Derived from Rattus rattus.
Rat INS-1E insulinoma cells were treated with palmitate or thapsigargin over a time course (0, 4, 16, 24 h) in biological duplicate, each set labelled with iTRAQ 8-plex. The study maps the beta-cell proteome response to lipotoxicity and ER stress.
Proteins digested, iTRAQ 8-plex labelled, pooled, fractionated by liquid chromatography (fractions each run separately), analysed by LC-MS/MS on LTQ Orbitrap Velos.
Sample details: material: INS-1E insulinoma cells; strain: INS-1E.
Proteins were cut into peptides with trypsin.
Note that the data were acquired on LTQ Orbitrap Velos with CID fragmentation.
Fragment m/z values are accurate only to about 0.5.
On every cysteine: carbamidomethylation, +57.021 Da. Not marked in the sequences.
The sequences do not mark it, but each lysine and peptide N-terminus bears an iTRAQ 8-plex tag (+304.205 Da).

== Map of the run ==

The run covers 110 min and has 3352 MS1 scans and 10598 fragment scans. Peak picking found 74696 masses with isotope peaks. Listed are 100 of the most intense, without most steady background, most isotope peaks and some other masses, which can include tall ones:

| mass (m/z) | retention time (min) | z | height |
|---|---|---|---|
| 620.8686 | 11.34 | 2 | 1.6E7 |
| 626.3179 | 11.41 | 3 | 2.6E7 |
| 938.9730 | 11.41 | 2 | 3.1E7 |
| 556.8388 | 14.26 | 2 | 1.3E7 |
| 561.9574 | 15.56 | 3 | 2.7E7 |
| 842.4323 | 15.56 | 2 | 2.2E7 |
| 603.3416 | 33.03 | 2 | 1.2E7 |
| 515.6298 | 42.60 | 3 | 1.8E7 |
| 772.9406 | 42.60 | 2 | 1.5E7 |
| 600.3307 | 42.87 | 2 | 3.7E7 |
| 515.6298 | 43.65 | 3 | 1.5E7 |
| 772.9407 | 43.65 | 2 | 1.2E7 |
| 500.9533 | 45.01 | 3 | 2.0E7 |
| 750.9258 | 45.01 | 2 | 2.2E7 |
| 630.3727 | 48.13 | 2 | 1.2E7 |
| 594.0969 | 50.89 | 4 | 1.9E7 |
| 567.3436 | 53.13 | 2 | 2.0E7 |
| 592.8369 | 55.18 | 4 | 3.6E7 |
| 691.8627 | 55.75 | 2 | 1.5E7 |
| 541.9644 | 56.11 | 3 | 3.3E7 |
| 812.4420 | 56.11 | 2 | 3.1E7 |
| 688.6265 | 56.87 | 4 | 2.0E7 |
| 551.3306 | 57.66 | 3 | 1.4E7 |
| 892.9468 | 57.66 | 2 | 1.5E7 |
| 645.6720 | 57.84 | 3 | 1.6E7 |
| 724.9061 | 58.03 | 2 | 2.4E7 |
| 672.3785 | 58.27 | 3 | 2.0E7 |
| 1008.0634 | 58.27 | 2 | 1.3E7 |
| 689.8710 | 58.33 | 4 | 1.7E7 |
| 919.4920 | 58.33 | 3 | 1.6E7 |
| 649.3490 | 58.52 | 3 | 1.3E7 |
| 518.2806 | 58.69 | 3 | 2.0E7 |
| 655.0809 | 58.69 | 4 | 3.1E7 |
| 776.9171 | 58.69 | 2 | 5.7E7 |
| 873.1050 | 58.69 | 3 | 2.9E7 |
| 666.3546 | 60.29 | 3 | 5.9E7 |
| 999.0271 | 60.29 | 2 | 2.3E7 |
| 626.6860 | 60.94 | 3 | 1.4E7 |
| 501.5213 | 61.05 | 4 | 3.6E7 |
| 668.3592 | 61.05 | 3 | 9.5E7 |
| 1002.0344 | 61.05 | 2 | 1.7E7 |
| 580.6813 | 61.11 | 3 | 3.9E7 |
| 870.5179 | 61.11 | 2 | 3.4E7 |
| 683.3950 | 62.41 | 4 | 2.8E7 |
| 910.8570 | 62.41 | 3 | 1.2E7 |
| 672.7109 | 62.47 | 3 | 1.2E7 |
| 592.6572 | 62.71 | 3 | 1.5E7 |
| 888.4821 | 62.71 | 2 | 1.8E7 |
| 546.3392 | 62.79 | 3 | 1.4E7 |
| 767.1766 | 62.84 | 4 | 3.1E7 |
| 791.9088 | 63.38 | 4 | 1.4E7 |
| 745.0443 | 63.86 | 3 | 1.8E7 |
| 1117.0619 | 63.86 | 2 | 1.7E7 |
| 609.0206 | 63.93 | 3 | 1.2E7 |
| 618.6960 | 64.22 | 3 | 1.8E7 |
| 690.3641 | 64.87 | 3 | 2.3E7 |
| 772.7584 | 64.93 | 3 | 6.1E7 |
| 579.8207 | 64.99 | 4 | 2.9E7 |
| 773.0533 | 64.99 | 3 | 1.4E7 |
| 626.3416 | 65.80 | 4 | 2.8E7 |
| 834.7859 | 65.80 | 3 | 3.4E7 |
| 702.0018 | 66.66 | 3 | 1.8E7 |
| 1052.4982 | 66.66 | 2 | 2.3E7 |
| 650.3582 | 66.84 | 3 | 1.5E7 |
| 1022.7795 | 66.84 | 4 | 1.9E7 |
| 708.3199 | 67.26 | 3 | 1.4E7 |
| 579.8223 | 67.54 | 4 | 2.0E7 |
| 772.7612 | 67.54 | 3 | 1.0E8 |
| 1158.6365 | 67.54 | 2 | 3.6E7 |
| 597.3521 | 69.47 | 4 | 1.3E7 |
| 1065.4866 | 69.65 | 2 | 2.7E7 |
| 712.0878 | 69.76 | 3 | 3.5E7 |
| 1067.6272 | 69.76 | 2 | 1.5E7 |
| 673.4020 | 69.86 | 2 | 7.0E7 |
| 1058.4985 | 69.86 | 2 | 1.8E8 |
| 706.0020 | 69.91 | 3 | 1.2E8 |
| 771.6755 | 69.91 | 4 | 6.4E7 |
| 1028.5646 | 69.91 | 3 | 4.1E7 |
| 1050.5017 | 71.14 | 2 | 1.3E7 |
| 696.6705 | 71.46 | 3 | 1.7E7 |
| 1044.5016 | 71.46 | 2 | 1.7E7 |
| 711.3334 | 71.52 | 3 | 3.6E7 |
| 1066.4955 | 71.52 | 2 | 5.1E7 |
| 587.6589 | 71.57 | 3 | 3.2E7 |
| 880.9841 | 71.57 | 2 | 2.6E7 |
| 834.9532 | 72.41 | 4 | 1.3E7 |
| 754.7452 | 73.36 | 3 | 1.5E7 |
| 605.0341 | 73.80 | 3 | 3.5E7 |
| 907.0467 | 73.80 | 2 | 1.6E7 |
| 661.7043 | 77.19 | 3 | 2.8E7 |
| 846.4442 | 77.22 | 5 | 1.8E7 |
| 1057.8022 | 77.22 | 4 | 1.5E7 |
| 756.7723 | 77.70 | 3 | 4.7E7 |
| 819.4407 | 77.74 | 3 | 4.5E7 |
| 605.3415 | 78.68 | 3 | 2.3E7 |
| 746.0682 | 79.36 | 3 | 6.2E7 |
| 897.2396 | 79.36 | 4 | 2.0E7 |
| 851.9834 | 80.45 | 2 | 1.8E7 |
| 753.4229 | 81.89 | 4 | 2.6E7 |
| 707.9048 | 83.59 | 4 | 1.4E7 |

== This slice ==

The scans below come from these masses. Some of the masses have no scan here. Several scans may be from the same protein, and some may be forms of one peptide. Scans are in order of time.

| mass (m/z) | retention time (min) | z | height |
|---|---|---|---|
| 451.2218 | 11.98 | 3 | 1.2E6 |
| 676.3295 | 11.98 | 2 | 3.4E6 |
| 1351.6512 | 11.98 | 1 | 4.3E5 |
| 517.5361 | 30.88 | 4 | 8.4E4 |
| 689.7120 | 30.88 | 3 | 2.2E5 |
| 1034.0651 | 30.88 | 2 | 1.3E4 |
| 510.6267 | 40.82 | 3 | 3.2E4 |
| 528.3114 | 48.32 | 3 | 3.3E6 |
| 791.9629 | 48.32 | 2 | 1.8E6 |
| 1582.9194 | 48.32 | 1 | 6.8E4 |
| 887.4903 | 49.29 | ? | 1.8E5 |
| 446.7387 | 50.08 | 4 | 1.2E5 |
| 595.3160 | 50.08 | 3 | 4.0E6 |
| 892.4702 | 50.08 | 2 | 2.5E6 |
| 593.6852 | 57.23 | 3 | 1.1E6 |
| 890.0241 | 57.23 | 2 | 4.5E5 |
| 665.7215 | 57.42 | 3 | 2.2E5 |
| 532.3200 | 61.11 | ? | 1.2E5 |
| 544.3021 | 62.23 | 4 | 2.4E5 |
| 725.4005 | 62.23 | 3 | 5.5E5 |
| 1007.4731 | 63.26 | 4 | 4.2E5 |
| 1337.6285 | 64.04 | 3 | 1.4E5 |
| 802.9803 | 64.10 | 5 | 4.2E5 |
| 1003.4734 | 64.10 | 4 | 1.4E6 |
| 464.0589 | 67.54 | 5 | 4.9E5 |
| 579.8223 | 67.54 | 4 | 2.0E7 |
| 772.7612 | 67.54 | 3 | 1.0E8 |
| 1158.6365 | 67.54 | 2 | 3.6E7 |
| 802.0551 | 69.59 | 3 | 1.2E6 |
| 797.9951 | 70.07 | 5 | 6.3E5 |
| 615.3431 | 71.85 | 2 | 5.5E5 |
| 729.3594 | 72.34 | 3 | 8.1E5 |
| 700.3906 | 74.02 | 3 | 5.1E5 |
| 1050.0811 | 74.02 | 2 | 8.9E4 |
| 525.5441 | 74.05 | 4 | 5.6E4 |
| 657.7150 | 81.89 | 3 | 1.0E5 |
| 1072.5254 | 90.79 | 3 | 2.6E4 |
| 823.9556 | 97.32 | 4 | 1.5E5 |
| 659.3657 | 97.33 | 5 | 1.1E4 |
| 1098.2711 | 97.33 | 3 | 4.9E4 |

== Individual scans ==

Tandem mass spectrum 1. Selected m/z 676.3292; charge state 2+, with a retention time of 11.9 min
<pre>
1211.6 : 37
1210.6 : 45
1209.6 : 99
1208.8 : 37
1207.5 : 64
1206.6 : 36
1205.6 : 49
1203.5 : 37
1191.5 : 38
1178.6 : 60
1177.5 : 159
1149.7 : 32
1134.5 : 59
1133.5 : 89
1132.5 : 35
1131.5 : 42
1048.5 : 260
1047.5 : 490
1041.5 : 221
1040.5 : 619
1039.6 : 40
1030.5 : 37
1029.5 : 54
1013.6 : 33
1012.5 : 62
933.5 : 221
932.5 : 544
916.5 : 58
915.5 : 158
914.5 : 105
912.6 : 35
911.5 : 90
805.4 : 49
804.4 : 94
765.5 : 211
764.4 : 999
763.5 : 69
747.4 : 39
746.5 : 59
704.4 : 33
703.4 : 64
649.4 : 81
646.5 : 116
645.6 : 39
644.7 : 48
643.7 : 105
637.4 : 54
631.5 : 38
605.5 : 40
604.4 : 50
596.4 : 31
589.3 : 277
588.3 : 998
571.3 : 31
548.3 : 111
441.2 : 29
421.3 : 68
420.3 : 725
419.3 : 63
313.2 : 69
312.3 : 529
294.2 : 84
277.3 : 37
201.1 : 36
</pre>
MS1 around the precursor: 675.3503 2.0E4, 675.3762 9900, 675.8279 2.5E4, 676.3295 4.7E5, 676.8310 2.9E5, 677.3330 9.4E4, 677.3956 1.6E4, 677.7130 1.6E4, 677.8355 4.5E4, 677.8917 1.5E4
Peak annotations:
312.3 y2
441.2 y3
588.3 y4
703.4 y5
804.4 y6
932.5 y7
420.3 b1
548.3 b2
649.4 b3
764.4 b4
911.5 b5
1040.5 b6
1177.5 b7
294.2 y2-H2O
571.3 y4-NH3
914.5 y7-H2O
915.5 y7-NH3
631.5 b3-H2O
746.5 b4-H2O
1012.5 a6
1149.7 a7
421.3 b1 iso1
589.3 y4 iso1
704.4 y5 iso1
765.5 b4 iso1
805.4 y6 iso1
912.6 b5 iso1
916.5 y7-NH3 iso1
933.5 y7 iso1
1041.5 b6 iso1
1178.6 b7 iso1
Suggested sequence: DQTDFEHR
Confidence in the match: 0.99
Protein: ATP-dependent 6-phosphofructokinase (Pfkm, A0A0G2KBC7, Rattus norvegicus)

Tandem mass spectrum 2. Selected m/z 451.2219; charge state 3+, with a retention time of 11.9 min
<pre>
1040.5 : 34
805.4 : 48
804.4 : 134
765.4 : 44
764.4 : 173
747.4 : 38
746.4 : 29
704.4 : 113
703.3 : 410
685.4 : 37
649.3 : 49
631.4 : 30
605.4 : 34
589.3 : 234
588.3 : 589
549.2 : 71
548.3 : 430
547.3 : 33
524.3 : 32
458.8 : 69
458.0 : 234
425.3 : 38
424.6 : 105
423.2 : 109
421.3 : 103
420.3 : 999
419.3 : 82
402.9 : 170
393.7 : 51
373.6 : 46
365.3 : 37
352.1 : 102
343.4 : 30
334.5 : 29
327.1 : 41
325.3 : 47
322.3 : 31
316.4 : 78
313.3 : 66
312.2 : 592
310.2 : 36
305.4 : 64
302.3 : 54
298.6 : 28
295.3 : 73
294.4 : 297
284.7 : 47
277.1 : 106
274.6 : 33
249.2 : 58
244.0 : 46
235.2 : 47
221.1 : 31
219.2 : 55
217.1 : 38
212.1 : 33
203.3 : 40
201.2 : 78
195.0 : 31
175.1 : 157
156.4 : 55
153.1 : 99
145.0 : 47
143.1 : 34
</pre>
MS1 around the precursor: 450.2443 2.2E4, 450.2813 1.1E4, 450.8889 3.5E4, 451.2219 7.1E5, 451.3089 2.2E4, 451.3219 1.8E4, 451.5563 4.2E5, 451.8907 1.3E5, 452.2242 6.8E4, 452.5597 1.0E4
Same neutral mass as scan 1, at another charge and at about the same time. Shared peaks include scan 1's b2, b3, b4, b6, y2, y4, y5 and y6.
Peak annotations:
175.1 y1
312.2 y2
221.1 y3(2+)
588.3 y4
703.3 y5
352.1 y5(2+)
804.4 y6
402.9 y6(2+)
420.3 b1
548.3 b2
649.3 b3
764.4 b4
1040.5 b6
423.2 y3-H2O
685.4 y5-H2O
631.4 b3-H2O
746.4 b4-H2O
747.4 b4-NH3
421.3 b1 iso1
549.2 b2 iso1
704.4 y5 iso1
765.4 b4 iso1
805.4 y6 iso1
Suggested sequence: DQTDFEHR
Confidence in the match: 0.99
Protein: ATP-dependent 6-phosphofructokinase (Pfkm, A0A0G2KBC7, Rattus norvegicus)

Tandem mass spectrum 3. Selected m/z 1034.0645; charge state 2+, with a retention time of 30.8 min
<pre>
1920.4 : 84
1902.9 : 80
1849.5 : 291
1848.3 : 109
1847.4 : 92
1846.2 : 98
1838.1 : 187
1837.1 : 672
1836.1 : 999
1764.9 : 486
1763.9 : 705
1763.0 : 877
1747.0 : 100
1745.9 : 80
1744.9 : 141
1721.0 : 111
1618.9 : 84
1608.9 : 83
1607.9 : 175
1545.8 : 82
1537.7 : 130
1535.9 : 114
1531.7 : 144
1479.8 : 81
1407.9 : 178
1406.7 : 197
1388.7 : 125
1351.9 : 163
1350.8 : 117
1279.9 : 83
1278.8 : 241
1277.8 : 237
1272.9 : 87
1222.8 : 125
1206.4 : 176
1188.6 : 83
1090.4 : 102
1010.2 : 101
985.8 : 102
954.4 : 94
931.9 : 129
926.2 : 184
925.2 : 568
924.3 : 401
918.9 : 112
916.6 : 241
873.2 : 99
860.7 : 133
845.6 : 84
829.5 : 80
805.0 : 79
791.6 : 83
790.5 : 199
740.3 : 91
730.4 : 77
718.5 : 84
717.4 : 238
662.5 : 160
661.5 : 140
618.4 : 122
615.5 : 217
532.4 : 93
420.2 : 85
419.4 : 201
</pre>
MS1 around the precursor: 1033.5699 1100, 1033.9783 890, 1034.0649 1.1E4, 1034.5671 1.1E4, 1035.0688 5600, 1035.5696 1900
Peak annotations:
717.4 y7
845.6 y8
1277.8 y9
1406.7 y10
1535.9 y11
419.4 b1
532.4 b2
661.5 b3
790.5 b4
1222.8 b5
1350.8 b6
1607.9 b9
1721.0 b10
1836.1 b11
1388.7 y10-H2O
718.5 y7 iso1
791.6 b4 iso1
1608.9 b9 iso1
1837.1 b11 iso1
Suggested sequence: NLEEKQGAEIDGR
Confidence in the match: 0.99
Protein: Nucleolin (Ncl, P13383, Rattus norvegicus)

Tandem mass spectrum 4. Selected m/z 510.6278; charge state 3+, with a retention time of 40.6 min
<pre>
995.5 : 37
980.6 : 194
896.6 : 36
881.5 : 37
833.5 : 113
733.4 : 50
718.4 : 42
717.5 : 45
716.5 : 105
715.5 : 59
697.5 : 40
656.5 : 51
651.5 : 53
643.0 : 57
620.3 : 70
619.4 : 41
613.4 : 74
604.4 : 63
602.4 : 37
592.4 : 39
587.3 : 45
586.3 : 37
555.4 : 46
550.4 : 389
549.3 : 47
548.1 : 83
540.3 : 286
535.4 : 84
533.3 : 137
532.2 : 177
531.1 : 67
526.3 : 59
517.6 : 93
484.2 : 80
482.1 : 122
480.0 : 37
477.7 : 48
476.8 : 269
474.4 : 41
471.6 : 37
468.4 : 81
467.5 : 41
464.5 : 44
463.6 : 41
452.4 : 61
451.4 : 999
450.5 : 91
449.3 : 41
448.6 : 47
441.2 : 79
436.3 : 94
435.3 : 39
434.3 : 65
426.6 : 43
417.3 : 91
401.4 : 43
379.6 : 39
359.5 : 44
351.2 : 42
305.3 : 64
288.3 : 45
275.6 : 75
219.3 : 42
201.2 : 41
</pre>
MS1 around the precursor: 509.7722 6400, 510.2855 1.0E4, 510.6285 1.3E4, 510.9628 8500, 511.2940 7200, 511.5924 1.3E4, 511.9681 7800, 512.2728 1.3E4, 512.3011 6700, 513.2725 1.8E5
Peak annotations:
451.4 y1
550.4 y2
697.5 y3
833.5 b5
417.3 b5(2+)
980.6 b6
540.3 b7(2+)
535.4 a2
452.4 y1 iso1
Suggested sequence: EEVNGFVK
Confidence in the match: 0.45
Protein: Crystallin beta-gamma domain containing 2 (Crybg2, A0A0G2JVZ7, Rattus norvegicus), if the peptide is right

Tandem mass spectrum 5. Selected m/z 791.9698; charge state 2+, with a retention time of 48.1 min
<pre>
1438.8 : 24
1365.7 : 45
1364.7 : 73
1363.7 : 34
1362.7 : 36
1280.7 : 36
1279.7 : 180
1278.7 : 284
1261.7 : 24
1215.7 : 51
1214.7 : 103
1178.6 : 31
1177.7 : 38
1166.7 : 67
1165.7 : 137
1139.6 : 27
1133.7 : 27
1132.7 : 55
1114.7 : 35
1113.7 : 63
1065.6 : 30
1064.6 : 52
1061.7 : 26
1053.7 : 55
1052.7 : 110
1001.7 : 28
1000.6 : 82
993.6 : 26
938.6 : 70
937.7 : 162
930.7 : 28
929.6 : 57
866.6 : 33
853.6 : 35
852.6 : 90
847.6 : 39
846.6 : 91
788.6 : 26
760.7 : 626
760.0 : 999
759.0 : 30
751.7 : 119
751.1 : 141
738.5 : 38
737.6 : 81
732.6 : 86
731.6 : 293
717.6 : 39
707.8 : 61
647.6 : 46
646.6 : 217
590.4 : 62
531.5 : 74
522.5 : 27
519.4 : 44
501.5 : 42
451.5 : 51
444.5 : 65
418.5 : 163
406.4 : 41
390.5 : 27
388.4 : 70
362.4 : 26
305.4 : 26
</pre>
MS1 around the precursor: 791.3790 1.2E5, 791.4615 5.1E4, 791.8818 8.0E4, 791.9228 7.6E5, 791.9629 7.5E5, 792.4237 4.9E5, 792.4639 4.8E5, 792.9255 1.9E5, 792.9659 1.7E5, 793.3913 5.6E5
Peak annotations:
451.5 y1
522.5 y2
737.6 y4
866.6 y5
937.7 y6
1052.7 y7
1165.7 y8
418.5 b1
531.5 b2
646.6 b3
717.6 b4
846.6 b5
1061.7 b7
1132.7 b8
929.6 b6-H2O
390.5 a1
647.6 b3 iso1
738.5 y4 iso1
847.6 b5 iso1
930.7 b6-H2O iso1
938.6 y6 iso1
1053.7 y7 iso1
1133.7 b8 iso1
1166.7 y8 iso1
Suggested sequence: LIDAETNAK
Confidence in the match: 0.90
Protein: Triokinase/FMN cyclase (Tkfc, Q4KLZ6, Rattus norvegicus)

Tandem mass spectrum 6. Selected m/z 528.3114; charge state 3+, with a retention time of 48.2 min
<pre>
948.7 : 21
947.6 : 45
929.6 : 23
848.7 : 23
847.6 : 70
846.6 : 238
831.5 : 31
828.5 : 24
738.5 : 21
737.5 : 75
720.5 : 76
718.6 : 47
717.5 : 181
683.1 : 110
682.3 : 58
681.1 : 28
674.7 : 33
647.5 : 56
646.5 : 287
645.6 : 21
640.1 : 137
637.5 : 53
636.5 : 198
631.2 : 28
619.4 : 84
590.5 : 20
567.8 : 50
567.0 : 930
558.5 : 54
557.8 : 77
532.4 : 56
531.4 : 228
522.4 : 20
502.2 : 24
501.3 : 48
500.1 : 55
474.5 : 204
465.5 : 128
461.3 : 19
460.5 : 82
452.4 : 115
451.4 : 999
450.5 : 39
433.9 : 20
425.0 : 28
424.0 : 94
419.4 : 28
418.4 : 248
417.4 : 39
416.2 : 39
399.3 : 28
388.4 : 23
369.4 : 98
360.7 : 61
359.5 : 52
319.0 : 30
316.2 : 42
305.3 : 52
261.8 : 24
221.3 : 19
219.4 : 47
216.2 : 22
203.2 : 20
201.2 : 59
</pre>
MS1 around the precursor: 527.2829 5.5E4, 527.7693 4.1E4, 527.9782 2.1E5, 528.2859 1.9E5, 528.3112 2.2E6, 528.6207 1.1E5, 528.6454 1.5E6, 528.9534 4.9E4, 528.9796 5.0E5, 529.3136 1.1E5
Same neutral mass as scan 5, in a different charge state and at about the same time. Recurring here: scan 5's b1, b2, b3, b4, b5, y1 and y4.
Peak annotations:
451.4 y1
636.5 y3
737.5 y4
369.4 y4(2+)
418.4 b1
531.4 b2
646.5 b3
717.5 b4
846.6 b5
424.0 b5(2+)
947.6 b6
474.5 b6(2+)
567.0 b8(2+)
619.4 y3-NH3
460.5 y6-H2O(2+)
828.5 b5-H2O
929.6 b6-H2O
465.5 b6-H2O(2+)
419.4 b1 iso1
452.4 y1 iso1
532.4 b2 iso1
637.5 y3 iso1
647.5 b3 iso1
718.6 b4 iso1
738.5 y4 iso1
847.6 b5 iso1
948.7 b6 iso1
Suggested sequence: LIDAETNAK
Confidence in the match: 0.99
Protein: Triokinase/FMN cyclase (Tkfc, Q4KLZ6, Rattus norvegicus)

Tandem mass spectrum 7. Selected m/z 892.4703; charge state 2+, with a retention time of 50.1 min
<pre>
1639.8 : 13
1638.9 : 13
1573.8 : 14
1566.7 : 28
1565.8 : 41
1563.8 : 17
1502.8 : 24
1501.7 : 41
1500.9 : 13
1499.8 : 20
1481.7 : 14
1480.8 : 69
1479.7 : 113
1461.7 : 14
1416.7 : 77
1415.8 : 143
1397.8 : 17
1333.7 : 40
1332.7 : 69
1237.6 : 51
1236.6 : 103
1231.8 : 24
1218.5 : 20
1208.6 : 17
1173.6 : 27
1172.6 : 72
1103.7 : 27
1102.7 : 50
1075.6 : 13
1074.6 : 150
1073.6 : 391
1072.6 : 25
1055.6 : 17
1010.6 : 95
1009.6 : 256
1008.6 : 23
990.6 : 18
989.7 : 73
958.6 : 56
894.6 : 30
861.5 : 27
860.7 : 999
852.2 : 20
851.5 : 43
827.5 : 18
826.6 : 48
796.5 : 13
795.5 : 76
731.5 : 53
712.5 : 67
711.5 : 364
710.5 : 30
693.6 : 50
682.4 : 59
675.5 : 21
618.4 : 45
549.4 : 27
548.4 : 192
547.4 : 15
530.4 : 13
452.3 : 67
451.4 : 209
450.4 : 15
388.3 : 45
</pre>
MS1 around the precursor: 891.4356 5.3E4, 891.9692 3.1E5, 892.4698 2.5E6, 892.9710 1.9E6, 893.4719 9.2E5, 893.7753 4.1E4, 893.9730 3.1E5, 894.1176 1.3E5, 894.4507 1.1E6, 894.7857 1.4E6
Peak annotations:
451.4 y1
548.4 y2
711.5 y3
826.6 y4
989.7 y5
1102.7 y6
1231.8 y7
1332.7 y8
452.3 b1
682.4 b3
795.5 b4
958.6 b5
1073.6 b6
1236.6 b7
1333.7 b8
693.6 y3-H2O
1055.6 b6-H2O
549.4 y2 iso1
712.5 y3 iso1
796.5 b4 iso1
827.5 y4 iso1
990.6 y5 iso1
1074.6 b6 iso1
1103.7 y6 iso1
1237.6 b7 iso1
Suggested sequence: M(ox)TELYDYPK
Confidence in the match: 0.99
Protein: Prolyl endopeptidase (Prep, O70196, Rattus norvegicus)

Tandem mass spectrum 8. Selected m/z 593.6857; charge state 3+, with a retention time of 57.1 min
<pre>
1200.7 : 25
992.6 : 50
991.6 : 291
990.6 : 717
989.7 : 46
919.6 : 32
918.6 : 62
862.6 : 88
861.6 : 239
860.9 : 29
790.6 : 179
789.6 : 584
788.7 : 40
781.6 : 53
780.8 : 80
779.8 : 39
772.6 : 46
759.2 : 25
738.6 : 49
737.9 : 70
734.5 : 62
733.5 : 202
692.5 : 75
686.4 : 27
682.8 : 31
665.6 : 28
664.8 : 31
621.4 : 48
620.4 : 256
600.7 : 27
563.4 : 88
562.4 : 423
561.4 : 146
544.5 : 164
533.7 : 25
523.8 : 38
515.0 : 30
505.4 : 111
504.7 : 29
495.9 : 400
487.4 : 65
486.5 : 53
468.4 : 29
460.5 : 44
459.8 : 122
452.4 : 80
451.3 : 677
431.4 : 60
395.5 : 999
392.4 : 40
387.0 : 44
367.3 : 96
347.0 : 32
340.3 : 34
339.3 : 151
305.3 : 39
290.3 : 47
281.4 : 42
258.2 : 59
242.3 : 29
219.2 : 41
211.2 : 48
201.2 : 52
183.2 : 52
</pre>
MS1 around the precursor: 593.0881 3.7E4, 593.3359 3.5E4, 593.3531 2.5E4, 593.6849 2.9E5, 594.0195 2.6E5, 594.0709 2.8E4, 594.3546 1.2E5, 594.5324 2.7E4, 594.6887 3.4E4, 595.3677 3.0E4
Peak annotations:
451.3 y1
290.3 y2(2+)
692.5 y3
789.6 y4
395.5 y4(2+)
918.6 y5
459.8 y5(2+)
392.4 b1
505.4 b2
620.4 b3
733.5 b4
367.3 b4(2+)
861.6 b5
431.4 b5(2+)
990.6 b6
495.9 b6(2+)
544.5 b7(2+)
1200.7 b8
561.4 y2-H2O
562.4 y2-NH3
772.6 y4-NH3
452.4 y1 iso1
563.4 y2-NH3 iso1
621.4 b3 iso1
734.5 b4 iso1
790.6 y4 iso1
862.6 b5 iso1
919.6 y5 iso1
991.6 b6 iso1
Suggested sequence: SIDLQEPLQK
Confidence in the match: 0.99
Protein: Bifunctional UDP-N-acetylglucosamine 2-epimerase/N-acetylmannosamine kinase (Gne, O35826, Rattus norvegicus)

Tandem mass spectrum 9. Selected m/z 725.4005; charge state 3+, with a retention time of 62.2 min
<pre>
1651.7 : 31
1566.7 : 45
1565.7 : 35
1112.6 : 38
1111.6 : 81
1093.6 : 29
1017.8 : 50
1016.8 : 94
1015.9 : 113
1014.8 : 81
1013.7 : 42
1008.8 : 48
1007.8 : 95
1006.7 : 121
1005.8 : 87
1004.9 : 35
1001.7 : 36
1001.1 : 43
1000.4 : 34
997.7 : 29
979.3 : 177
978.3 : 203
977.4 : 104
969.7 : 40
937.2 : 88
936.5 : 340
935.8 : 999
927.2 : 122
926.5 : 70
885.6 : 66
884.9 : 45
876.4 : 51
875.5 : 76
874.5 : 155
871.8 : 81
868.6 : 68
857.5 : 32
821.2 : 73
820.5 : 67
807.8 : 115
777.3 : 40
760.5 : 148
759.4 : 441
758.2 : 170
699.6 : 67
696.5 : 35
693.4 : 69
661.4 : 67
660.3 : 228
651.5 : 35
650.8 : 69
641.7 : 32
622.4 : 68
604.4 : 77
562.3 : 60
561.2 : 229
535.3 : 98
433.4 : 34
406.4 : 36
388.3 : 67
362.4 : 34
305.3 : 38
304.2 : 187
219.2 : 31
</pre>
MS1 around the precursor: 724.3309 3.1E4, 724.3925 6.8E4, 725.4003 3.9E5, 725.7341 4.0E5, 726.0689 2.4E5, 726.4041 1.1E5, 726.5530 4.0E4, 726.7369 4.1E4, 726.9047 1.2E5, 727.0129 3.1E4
Peak annotations:
304.2 y2
433.4 y3
561.2 y5
660.3 y6
759.4 y7
874.5 y8
820.5 y12(2+)
884.9 y13(2+)
406.4 b1
535.3 b2
622.4 b3
868.6 b5
650.8 b6(2+)
758.2 b8(2+)
807.8 b9(2+)
871.8 b11(2+)
935.8 b12(2+)
604.4 b3-H2O
927.2 b12-H2O(2+)
693.4 a4
562.3 y5 iso1
661.4 y6 iso1
760.5 y7 iso1
875.5 y8 iso1
Suggested sequence: TESVFKDVVGAEER
Confidence in the match: 0.99
Protein: NADH:ubiquinone oxidoreductase subunit V3 (Ndufv3, G3V644, Rattus norvegicus)

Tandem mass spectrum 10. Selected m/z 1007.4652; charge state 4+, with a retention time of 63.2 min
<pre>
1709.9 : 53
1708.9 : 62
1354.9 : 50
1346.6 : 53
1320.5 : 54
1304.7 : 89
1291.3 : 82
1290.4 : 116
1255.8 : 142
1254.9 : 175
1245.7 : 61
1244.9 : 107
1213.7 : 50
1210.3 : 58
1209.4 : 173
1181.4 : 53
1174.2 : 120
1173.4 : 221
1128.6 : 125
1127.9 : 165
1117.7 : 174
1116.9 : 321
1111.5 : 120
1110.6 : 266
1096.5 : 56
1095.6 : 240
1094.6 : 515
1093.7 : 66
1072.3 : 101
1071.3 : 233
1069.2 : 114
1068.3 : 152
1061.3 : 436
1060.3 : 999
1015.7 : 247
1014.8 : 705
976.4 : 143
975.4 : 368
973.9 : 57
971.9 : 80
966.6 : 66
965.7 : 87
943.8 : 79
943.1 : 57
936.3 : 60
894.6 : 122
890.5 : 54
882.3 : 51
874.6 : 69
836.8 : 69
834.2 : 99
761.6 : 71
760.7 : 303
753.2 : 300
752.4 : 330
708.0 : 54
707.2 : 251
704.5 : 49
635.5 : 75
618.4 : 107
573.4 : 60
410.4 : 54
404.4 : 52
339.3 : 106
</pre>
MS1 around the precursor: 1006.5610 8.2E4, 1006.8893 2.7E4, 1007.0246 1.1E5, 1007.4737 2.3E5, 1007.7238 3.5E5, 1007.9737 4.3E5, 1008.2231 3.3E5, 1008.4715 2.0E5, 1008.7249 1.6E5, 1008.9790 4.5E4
Peak annotations:
1068.3 y18(2+)
1181.4 y20(2+)
635.5 b3
894.6 b5
965.7 b6
1094.6 b7
1304.7 b9
752.4 b11(2+)
834.2 b12(2+)
1209.4 y9-NH3
618.4 b3-NH3
966.6 b6 iso1
1095.6 b7 iso1
1210.3 y9-NH3 iso1
Suggested sequence: NSECVAEPIQAYIIPSGDAHQSEYIAP(ox)CDCRR
Confidence in the match: 0.10
Alternative assignments: NSECVAEP(ox)IQAYIIPSGDAHQSEYIAPCDCRR (prob. 0.10); NSECVAEPIQAYIIP(ox)SGDAHQSEYIAPCDCRR (prob. 0.05)
Localization is not certain.
Protein: Xaa-Pro aminopeptidase 1 (Xpnpep1, O54975, Rattus norvegicus), if the peptide is right

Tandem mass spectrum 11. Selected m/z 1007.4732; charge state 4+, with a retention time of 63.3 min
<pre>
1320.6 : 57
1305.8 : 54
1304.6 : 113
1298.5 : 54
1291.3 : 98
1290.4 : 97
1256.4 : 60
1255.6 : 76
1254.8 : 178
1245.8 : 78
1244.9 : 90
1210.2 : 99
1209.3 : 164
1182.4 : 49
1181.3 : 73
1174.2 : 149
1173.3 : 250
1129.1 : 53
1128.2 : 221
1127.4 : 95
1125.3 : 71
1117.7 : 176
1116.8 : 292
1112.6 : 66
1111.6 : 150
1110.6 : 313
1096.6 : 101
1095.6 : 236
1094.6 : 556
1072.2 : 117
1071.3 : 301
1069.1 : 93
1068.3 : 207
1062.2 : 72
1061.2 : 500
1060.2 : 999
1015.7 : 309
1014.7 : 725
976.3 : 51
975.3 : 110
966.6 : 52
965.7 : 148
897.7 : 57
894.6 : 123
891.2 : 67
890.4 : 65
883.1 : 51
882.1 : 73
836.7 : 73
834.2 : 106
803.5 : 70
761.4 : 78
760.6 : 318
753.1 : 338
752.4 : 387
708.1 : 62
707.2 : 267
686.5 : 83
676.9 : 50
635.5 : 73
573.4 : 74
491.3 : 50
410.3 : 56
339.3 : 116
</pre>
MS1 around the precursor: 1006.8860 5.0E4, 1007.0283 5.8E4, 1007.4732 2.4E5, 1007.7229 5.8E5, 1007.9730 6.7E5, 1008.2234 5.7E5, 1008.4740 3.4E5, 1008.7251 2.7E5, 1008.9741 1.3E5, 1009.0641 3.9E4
Peak annotations: none made
Suggested sequence: unidentified

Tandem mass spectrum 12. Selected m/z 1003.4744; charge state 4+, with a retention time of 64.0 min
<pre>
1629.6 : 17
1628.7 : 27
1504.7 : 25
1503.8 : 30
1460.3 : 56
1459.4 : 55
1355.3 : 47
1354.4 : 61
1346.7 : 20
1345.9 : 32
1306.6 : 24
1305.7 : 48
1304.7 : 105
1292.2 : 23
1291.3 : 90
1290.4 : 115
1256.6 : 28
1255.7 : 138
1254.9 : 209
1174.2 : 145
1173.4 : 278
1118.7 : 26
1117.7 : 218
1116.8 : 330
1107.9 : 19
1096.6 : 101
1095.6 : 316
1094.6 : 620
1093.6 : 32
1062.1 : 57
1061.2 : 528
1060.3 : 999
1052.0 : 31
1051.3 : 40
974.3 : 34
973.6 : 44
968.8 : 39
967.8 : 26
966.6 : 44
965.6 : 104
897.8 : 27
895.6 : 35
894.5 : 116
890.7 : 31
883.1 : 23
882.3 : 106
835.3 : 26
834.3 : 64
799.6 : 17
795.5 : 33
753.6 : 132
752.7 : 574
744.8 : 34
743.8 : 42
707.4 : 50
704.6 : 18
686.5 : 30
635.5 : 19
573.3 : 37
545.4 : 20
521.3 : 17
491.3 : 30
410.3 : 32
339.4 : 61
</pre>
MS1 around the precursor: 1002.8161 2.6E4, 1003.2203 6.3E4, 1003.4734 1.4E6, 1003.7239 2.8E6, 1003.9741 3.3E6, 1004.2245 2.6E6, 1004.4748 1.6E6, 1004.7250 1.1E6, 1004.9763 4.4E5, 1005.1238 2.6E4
Peak annotations:
491.3 y3
882.3 y14(2+)
1060.3 y18(2+)
1116.8 y19(2+)
1173.4 y20(2+)
1254.9 y21(2+)
1290.4 y22(2+)
1354.4 y23(2+)
1459.4 y25(2+)
635.5 b3
795.5 b4
894.5 b5
965.6 b6
1094.6 b7
1304.7 b9
1503.8 b11
752.7 b11(2+)
895.6 b5 iso1
966.6 b6 iso1
1095.6 b7 iso1
1305.7 b9 iso1
1504.7 b11 iso1
Suggested sequence: NSECVAEPIQAYIIPSGDAHQSEYIAPCDCRR
Confidence in the match: 0.90
Protein: Xaa-Pro aminopeptidase 1 (Xpnpep1, O54975, Rattus norvegicus)

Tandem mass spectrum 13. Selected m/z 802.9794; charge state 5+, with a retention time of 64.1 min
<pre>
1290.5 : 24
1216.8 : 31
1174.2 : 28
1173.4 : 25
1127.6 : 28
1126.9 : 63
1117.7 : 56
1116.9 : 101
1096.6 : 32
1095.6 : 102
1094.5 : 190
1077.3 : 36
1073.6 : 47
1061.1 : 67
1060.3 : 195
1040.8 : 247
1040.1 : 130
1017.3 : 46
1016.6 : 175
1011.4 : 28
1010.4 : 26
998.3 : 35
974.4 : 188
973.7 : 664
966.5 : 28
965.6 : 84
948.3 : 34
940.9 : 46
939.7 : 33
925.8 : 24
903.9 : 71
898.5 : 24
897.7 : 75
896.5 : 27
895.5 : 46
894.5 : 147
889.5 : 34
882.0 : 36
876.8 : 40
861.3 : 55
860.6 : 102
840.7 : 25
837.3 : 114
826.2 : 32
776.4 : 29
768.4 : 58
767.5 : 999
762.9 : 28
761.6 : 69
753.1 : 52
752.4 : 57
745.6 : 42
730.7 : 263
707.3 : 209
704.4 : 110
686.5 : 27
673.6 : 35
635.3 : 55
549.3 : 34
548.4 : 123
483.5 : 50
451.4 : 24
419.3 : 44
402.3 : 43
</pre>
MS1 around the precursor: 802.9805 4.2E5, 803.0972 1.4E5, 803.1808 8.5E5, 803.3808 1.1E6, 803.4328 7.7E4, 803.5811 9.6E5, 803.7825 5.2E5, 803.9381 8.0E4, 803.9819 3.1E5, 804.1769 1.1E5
Same neutral mass as scan 12, at another charge and at about the same time. Shared peaks include scan 12's b3, b5, b6, b7, y18(2+) and y19(2+).
Peak annotations:
1060.3 y18(2+)
707.3 y18(3+)
1116.9 y19(2+)
860.6 y22(3+)
1016.6 y26(3+)
1040.1 y27(3+)
419.3 b1
635.3 b3
894.5 b5
965.6 b6
1094.5 b7
767.5 a4
895.5 b5 iso1
966.5 b6 iso1
1095.6 b7 iso1
Suggested sequence: NSECVAEPIQAYIIPSGDAHQSEYIAPCDCRR
Confidence in the match: 0.90
Protein: Xaa-Pro aminopeptidase 1 (Xpnpep1, O54975, Rattus norvegicus)

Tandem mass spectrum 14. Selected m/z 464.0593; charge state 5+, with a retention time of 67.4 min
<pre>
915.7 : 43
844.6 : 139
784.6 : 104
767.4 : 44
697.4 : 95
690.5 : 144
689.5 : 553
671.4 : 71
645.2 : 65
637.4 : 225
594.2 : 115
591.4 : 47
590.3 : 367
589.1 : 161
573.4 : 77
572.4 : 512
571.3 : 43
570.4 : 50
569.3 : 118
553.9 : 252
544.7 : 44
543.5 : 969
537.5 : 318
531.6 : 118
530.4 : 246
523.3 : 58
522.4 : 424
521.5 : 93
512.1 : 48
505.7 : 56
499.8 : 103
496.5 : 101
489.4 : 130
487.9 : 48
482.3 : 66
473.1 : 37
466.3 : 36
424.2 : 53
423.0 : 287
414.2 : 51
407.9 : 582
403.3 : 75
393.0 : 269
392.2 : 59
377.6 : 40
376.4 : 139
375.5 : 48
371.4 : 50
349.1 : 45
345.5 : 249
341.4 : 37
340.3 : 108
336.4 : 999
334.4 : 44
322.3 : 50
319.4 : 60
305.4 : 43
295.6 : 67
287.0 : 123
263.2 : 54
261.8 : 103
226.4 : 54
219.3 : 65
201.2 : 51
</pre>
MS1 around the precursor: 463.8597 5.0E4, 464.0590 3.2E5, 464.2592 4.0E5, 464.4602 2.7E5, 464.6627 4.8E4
Peak annotations:
522.4 y2
261.8 y2(2+)
637.4 y3
784.6 y4
393.0 y4(2+)
466.3 y5(2+)
530.4 y6(2+)
594.2 y7(2+)
376.4 b1
489.4 b2
689.5 b4
345.5 b4(2+)
915.7 b6
572.4 b3-H2O
523.3 y2 iso1
573.4 b3-H2O iso1
690.5 b4 iso1
Suggested sequence: ALTVPELTQQM(ox)FDAK
Confidence in the match: 0.99
Protein: Tubulin beta-4B chain (Tubb4b, Q6P9T8, Rattus norvegicus) (or a close relative)

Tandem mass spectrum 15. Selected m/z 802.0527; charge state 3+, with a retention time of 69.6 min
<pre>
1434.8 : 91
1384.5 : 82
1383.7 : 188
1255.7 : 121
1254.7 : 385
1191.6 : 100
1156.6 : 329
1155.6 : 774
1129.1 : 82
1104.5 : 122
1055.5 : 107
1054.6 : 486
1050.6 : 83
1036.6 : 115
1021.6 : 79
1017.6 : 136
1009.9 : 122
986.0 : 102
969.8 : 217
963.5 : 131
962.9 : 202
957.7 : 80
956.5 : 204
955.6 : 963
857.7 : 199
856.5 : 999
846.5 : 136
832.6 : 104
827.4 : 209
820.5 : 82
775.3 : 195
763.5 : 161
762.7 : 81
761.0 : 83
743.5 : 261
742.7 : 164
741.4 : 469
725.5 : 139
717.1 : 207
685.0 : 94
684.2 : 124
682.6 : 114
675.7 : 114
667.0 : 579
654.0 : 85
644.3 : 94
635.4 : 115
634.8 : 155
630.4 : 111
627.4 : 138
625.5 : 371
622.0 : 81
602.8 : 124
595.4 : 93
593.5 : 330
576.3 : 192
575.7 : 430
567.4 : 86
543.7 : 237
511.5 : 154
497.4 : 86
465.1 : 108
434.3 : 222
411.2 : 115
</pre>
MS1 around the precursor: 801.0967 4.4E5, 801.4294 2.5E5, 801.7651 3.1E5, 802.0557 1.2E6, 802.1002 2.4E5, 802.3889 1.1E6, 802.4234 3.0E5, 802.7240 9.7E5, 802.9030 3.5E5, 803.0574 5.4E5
Peak annotations:
627.4 y5
741.4 y6
856.5 y7
955.6 y8
1054.6 y9
1155.6 y10
1254.7 y11
1383.7 y12
761.0 y13(2+)
827.4 b4
1021.6 b6
511.5 b6(2+)
575.7 b7(2+)
625.5 b8(2+)
725.5 b10(2+)
832.6 b12(2+)
962.9 b14(2+)
1036.6 b15(2+)
667.0 b9-H2O(2+)
956.5 y8 iso1
1055.5 y9 iso1
1156.6 y10 iso1
1255.7 y11 iso1
1384.5 y12 iso1
Suggested sequence: LM(ox)M(ox)DGHEVTVVDNFFTGR
Confidence in the match: 0.99
Protein: UDP-glucuronic acid decarboxylase 1 (Uxs1, Q5PQX0, Rattus norvegicus)

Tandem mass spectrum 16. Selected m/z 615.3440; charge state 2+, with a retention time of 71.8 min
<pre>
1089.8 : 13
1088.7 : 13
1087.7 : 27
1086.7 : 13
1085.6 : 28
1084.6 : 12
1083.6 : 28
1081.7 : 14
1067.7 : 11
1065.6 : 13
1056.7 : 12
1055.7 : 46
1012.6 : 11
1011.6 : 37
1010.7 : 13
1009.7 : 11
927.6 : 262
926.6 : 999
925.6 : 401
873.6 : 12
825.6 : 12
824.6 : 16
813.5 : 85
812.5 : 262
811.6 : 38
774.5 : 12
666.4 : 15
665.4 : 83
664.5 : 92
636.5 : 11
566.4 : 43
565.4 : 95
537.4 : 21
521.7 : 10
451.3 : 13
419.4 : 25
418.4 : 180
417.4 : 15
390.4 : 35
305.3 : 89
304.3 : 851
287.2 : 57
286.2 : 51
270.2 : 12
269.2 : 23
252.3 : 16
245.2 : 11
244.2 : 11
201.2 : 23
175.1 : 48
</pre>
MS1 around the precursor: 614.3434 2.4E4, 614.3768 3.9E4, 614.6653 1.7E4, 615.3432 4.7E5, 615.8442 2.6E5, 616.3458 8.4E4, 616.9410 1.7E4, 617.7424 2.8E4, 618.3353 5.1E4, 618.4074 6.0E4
Peak annotations:
175.1 y1
304.3 y2
665.4 y5
812.5 y6
418.4 b1
565.4 b2
664.5 b3
811.6 b4
926.6 b5
1055.7 b6
286.2 y2-H2O
287.2 y2-NH3
390.4 a1
537.4 a2
666.4 y5 iso1
813.5 y6 iso1
927.6 b5 iso1
1056.7 b6 iso1
Suggested sequence: LFVFDER
Confidence in the match: 0.99
Protein: Thiosulfate sulfurtransferase like domain containing 2 (Tstd2, A0ABK0LVF5, Rattus norvegicus)

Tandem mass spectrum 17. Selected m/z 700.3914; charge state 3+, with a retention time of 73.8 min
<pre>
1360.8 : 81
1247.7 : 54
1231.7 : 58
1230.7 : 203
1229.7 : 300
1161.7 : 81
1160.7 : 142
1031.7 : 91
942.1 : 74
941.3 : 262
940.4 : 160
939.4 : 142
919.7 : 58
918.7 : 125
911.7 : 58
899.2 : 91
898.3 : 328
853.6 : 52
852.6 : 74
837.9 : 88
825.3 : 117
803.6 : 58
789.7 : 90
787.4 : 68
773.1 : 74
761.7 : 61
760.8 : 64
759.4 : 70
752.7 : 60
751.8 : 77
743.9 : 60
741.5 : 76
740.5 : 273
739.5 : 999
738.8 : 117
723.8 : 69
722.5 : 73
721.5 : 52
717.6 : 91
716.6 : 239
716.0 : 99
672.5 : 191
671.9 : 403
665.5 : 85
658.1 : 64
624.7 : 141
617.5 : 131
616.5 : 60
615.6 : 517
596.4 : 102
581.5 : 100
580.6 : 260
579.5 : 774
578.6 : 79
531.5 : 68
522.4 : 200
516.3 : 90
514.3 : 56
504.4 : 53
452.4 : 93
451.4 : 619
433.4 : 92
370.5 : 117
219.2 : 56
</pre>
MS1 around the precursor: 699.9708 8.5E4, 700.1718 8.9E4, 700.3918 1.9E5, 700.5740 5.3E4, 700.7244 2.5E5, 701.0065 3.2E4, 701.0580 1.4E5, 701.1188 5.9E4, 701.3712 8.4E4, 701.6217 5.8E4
Peak annotations:
451.4 y1
522.4 y2
579.5 y3
739.5 y4
370.5 y4(2+)
852.6 y5
433.4 b1
617.5 b3
716.6 b4
803.6 b5
918.7 b6
1031.7 b7
516.3 b7(2+)
1160.7 b8
1247.7 b9
624.7 b9(2+)
1360.8 b10
721.5 y4-H2O
722.5 y4-NH3
1229.7 b9-H2O
615.6 b9-H2O(2+)
671.9 b10-H2O(2+)
789.7 b12(2+) or y12-H2O(2+)
825.3 b13(2+) or y13-H2O(2+)
452.4 y1 iso1
580.6 y3 iso1
717.6 b4 iso1
740.5 y4 iso1
853.6 y5 iso1
919.7 b6 iso1
1161.7 b8 iso1
1230.7 b9-H2O iso1
Suggested sequence: QALVSDLESICGAK
Confidence in the match: 0.99
Protein: Tripartite motif-containing protein 3 (Trim3, O70277, Rattus norvegicus)

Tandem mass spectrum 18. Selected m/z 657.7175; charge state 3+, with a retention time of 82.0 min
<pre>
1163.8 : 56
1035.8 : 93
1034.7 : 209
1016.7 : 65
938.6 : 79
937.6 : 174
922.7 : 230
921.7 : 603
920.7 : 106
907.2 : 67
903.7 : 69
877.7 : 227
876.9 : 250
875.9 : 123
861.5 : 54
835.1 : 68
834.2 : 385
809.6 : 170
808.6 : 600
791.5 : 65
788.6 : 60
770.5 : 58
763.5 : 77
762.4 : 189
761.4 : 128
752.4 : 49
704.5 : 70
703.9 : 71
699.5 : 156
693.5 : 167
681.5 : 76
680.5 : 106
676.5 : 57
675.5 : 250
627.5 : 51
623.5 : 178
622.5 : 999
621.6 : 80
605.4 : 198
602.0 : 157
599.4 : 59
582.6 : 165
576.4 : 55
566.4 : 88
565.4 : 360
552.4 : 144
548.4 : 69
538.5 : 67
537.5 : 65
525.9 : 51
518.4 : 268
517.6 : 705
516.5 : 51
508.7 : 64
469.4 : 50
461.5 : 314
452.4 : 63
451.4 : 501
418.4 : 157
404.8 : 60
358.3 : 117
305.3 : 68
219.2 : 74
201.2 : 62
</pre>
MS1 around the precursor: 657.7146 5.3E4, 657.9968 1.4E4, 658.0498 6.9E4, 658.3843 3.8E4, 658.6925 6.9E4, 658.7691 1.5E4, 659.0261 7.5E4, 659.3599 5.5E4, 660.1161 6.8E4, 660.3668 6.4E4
Peak annotations:
451.4 y1
565.4 y2
622.5 y3
693.5 y4
937.6 y6
469.4 y6(2+)
525.9 y7(2+)
418.4 b1
517.6 b2
680.5 b3
921.7 b5
461.5 b5(2+)
1034.7 b6
761.4 b11(2+)
548.4 y2-NH3
605.4 y3-NH3
903.7 b5-H2O
582.6 y8(2+) or b7(2+)
675.5 b9(2+) or y4-H2O
808.6 y5 or b4
452.4 y1 iso1
518.4 b2 iso1
566.4 y2 iso1
623.5 y3 iso1
922.7 b5 iso1
938.6 y6 iso1
1035.8 b6 iso1
Suggested sequence: LVYQIIEDAGNK
Confidence in the match: 0.99
Protein: DNA-directed RNA polymerase III subunit RPC6 (Polr3f, A6K758, Rattus norvegicus)

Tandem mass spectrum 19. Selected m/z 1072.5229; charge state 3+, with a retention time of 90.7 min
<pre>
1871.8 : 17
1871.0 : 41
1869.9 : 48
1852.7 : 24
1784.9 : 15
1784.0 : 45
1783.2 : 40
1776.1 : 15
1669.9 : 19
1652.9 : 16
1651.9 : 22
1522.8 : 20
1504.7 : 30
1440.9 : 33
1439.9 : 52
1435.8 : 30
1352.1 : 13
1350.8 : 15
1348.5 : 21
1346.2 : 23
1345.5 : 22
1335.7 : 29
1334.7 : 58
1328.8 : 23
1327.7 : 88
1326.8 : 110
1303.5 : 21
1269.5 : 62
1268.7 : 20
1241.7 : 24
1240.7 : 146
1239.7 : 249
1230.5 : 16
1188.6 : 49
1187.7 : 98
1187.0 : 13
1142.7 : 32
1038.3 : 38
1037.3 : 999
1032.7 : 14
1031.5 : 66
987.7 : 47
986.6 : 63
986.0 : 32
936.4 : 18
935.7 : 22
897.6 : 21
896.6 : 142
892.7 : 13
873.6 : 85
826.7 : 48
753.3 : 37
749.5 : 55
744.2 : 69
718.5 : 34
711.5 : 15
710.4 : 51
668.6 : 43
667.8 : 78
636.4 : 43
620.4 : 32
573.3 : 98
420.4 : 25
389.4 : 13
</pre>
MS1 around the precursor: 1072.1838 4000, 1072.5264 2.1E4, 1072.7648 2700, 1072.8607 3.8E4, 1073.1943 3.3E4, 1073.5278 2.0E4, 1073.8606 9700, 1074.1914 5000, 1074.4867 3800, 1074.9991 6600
Peak annotations:
420.4 b1
636.4 b3
749.5 b4
896.6 b5
1187.7 b7
1334.7 b8
1435.8 b9
1522.8 b10
1669.9 b11
1869.9 b13
935.7 b13(2+)
1346.2 y22-H2O(2+)
1504.7 b10-H2O
1651.9 b11-H2O
897.6 b5 iso1
1188.6 b7 iso1
1335.7 b8 iso1
1652.9 b11-H2O iso1
1871.0 b13 iso1
Suggested sequence: DSEIFYQFTSFLSP(ox)GVIYHCDLTR
Confidence in the match: 0.40
Protein: Prolyl endopeptidase (Prep, O70196, Rattus norvegicus), if the peptide is right

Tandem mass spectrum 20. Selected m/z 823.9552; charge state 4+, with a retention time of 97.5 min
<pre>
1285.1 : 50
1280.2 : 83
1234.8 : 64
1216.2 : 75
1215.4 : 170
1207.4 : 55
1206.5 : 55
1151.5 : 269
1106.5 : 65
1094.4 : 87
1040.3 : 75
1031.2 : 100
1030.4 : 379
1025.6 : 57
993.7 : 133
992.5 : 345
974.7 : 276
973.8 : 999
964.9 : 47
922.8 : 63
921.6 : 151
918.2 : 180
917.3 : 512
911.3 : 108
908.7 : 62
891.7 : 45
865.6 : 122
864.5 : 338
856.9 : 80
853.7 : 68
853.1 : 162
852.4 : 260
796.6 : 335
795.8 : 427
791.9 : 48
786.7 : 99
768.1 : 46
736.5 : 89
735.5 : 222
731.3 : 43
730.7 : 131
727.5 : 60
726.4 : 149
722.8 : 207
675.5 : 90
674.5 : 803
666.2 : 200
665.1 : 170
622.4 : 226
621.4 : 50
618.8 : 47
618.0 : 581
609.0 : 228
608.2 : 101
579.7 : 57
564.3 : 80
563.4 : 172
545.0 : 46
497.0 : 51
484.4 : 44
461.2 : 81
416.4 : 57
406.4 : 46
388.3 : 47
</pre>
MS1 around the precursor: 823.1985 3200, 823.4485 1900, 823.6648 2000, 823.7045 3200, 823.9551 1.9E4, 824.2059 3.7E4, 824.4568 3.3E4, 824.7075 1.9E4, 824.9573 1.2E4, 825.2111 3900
Peak annotations:
416.4 y3
563.4 y4
726.4 y5
665.1 y8(2+)
917.3 y12(2+)
973.8 y13(2+)
1030.4 y14(2+)
1094.4 y15(2+)
1151.5 y16(2+)
1215.4 y18(2+)
1280.2 y19(2+)
406.4 b1
622.4 b3
735.5 b4
864.5 b5
921.6 b6
992.5 b7
1106.5 b8
1234.8 b9
618.0 b9(2+)
674.5 b10(2+)
795.8 b12(2+)
786.7 b12-H2O(2+)
852.4 b13(2+) or y11(2+)
564.3 y4 iso1
727.5 y5 iso1
736.5 b4 iso1
865.6 b5 iso1
922.8 b6 iso1
993.7 b7 iso1
Suggested sequence: TSEIEGANQLLELFDLGKYFIQR
Confidence in the match: 0.99
Protein: Magnesium-dependent phosphatase 1 (Mdp1, D4A4U3, Rattus norvegicus)

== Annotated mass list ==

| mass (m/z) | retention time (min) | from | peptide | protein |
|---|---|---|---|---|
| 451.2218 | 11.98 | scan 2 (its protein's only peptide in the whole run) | DQTDFEHR | Pfkm (rests on one peptide) |
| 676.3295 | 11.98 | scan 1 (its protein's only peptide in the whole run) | DQTDFEHR | Pfkm (rests on one peptide) |
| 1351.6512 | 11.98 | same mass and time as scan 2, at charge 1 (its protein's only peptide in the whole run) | DQTDFEHR | Pfkm (rests on one peptide) |
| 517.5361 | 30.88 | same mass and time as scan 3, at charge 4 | NLEEKQGAEIDGR | Ncl |
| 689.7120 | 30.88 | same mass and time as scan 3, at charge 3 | NLEEKQGAEIDGR | Ncl |
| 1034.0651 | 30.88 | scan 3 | NLEEKQGAEIDGR | Ncl |
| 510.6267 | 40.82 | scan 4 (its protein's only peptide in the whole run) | EEVNGFVK (only a guess) | Crybg2, if the peptide is right (rests on one peptide) |
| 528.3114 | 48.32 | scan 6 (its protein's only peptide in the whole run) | LIDAETNAK | Tkfc (rests on one peptide) |
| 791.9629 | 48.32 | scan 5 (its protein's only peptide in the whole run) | LIDAETNAK | Tkfc (rests on one peptide) |
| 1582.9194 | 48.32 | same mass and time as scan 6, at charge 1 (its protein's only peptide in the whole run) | LIDAETNAK | Tkfc (rests on one peptide) |
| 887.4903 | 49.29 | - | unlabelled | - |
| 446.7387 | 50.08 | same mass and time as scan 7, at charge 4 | M(ox)TELYDYPK | Prep |
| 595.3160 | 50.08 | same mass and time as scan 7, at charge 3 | M(ox)TELYDYPK | Prep |
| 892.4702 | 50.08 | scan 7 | M(ox)TELYDYPK | Prep |
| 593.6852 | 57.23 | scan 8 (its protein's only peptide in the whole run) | SIDLQEPLQK | Gne (rests on one peptide) |
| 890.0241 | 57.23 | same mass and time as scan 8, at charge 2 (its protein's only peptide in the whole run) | SIDLQEPLQK | Gne (rests on one peptide) |
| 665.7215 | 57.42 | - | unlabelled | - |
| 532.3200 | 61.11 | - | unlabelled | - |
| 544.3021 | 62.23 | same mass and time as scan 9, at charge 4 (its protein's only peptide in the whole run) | TESVFKDVVGAEER | Ndufv3 (rests on one peptide) |
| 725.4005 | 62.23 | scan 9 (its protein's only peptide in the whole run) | TESVFKDVVGAEER | Ndufv3 (rests on one peptide) |
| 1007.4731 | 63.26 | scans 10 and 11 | NSECVAEPIQAYIIPSGDAHQSEYIAP(ox)CDCRR (only a guess) | Xpnpep1, if the peptide is right |
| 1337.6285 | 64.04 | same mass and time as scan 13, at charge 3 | NSECVAEPIQAYIIPSGDAHQSEYIAPCDCRR | Xpnpep1 |
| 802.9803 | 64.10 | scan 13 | NSECVAEPIQAYIIPSGDAHQSEYIAPCDCRR | Xpnpep1 |
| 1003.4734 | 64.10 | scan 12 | NSECVAEPIQAYIIPSGDAHQSEYIAPCDCRR | Xpnpep1 |
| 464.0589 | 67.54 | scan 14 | ALTVPELTQQM(ox)FDAK | Tubb4b (or a close relative) |
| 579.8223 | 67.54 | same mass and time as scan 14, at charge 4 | ALTVPELTQQM(ox)FDAK | Tubb4b (or a close relative) |
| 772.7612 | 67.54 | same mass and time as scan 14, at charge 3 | ALTVPELTQQM(ox)FDAK | Tubb4b (or a close relative) |
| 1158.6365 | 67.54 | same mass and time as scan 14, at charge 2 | ALTVPELTQQM(ox)FDAK | Tubb4b (or a close relative) |
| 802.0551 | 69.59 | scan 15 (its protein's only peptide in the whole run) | LM(ox)M(ox)DGHEVTVVDNFFTGR | Uxs1 (rests on one peptide) |
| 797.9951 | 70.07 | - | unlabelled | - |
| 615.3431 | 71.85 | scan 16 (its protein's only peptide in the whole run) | LFVFDER | Tstd2 (rests on one peptide) |
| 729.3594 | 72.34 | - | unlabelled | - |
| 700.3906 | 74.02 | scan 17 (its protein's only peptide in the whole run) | QALVSDLESICGAK | Trim3 (rests on one peptide) |
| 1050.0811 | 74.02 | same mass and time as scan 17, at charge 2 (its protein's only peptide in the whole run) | QALVSDLESICGAK | Trim3 (rests on one peptide) |
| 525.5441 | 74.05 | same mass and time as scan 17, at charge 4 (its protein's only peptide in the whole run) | QALVSDLESICGAK | Trim3 (rests on one peptide) |
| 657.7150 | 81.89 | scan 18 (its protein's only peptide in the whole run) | LVYQIIEDAGNK | Polr3f (rests on one peptide) |
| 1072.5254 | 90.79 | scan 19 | DSEIFYQFTSFLSP(ox)GVIYHCDLTR (only a guess) | Prep, if the peptide is right |
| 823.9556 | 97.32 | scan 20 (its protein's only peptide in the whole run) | TSEIEGANQLLELFDLGKYFIQR | Mdp1 (rests on one peptide) |
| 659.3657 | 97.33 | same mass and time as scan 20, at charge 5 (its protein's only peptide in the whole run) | TSEIEGANQLLELFDLGKYFIQR | Mdp1 (rests on one peptide) |
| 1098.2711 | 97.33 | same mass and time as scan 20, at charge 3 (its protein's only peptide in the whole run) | TSEIEGANQLLELFDLGKYFIQR | Mdp1 (rests on one peptide) |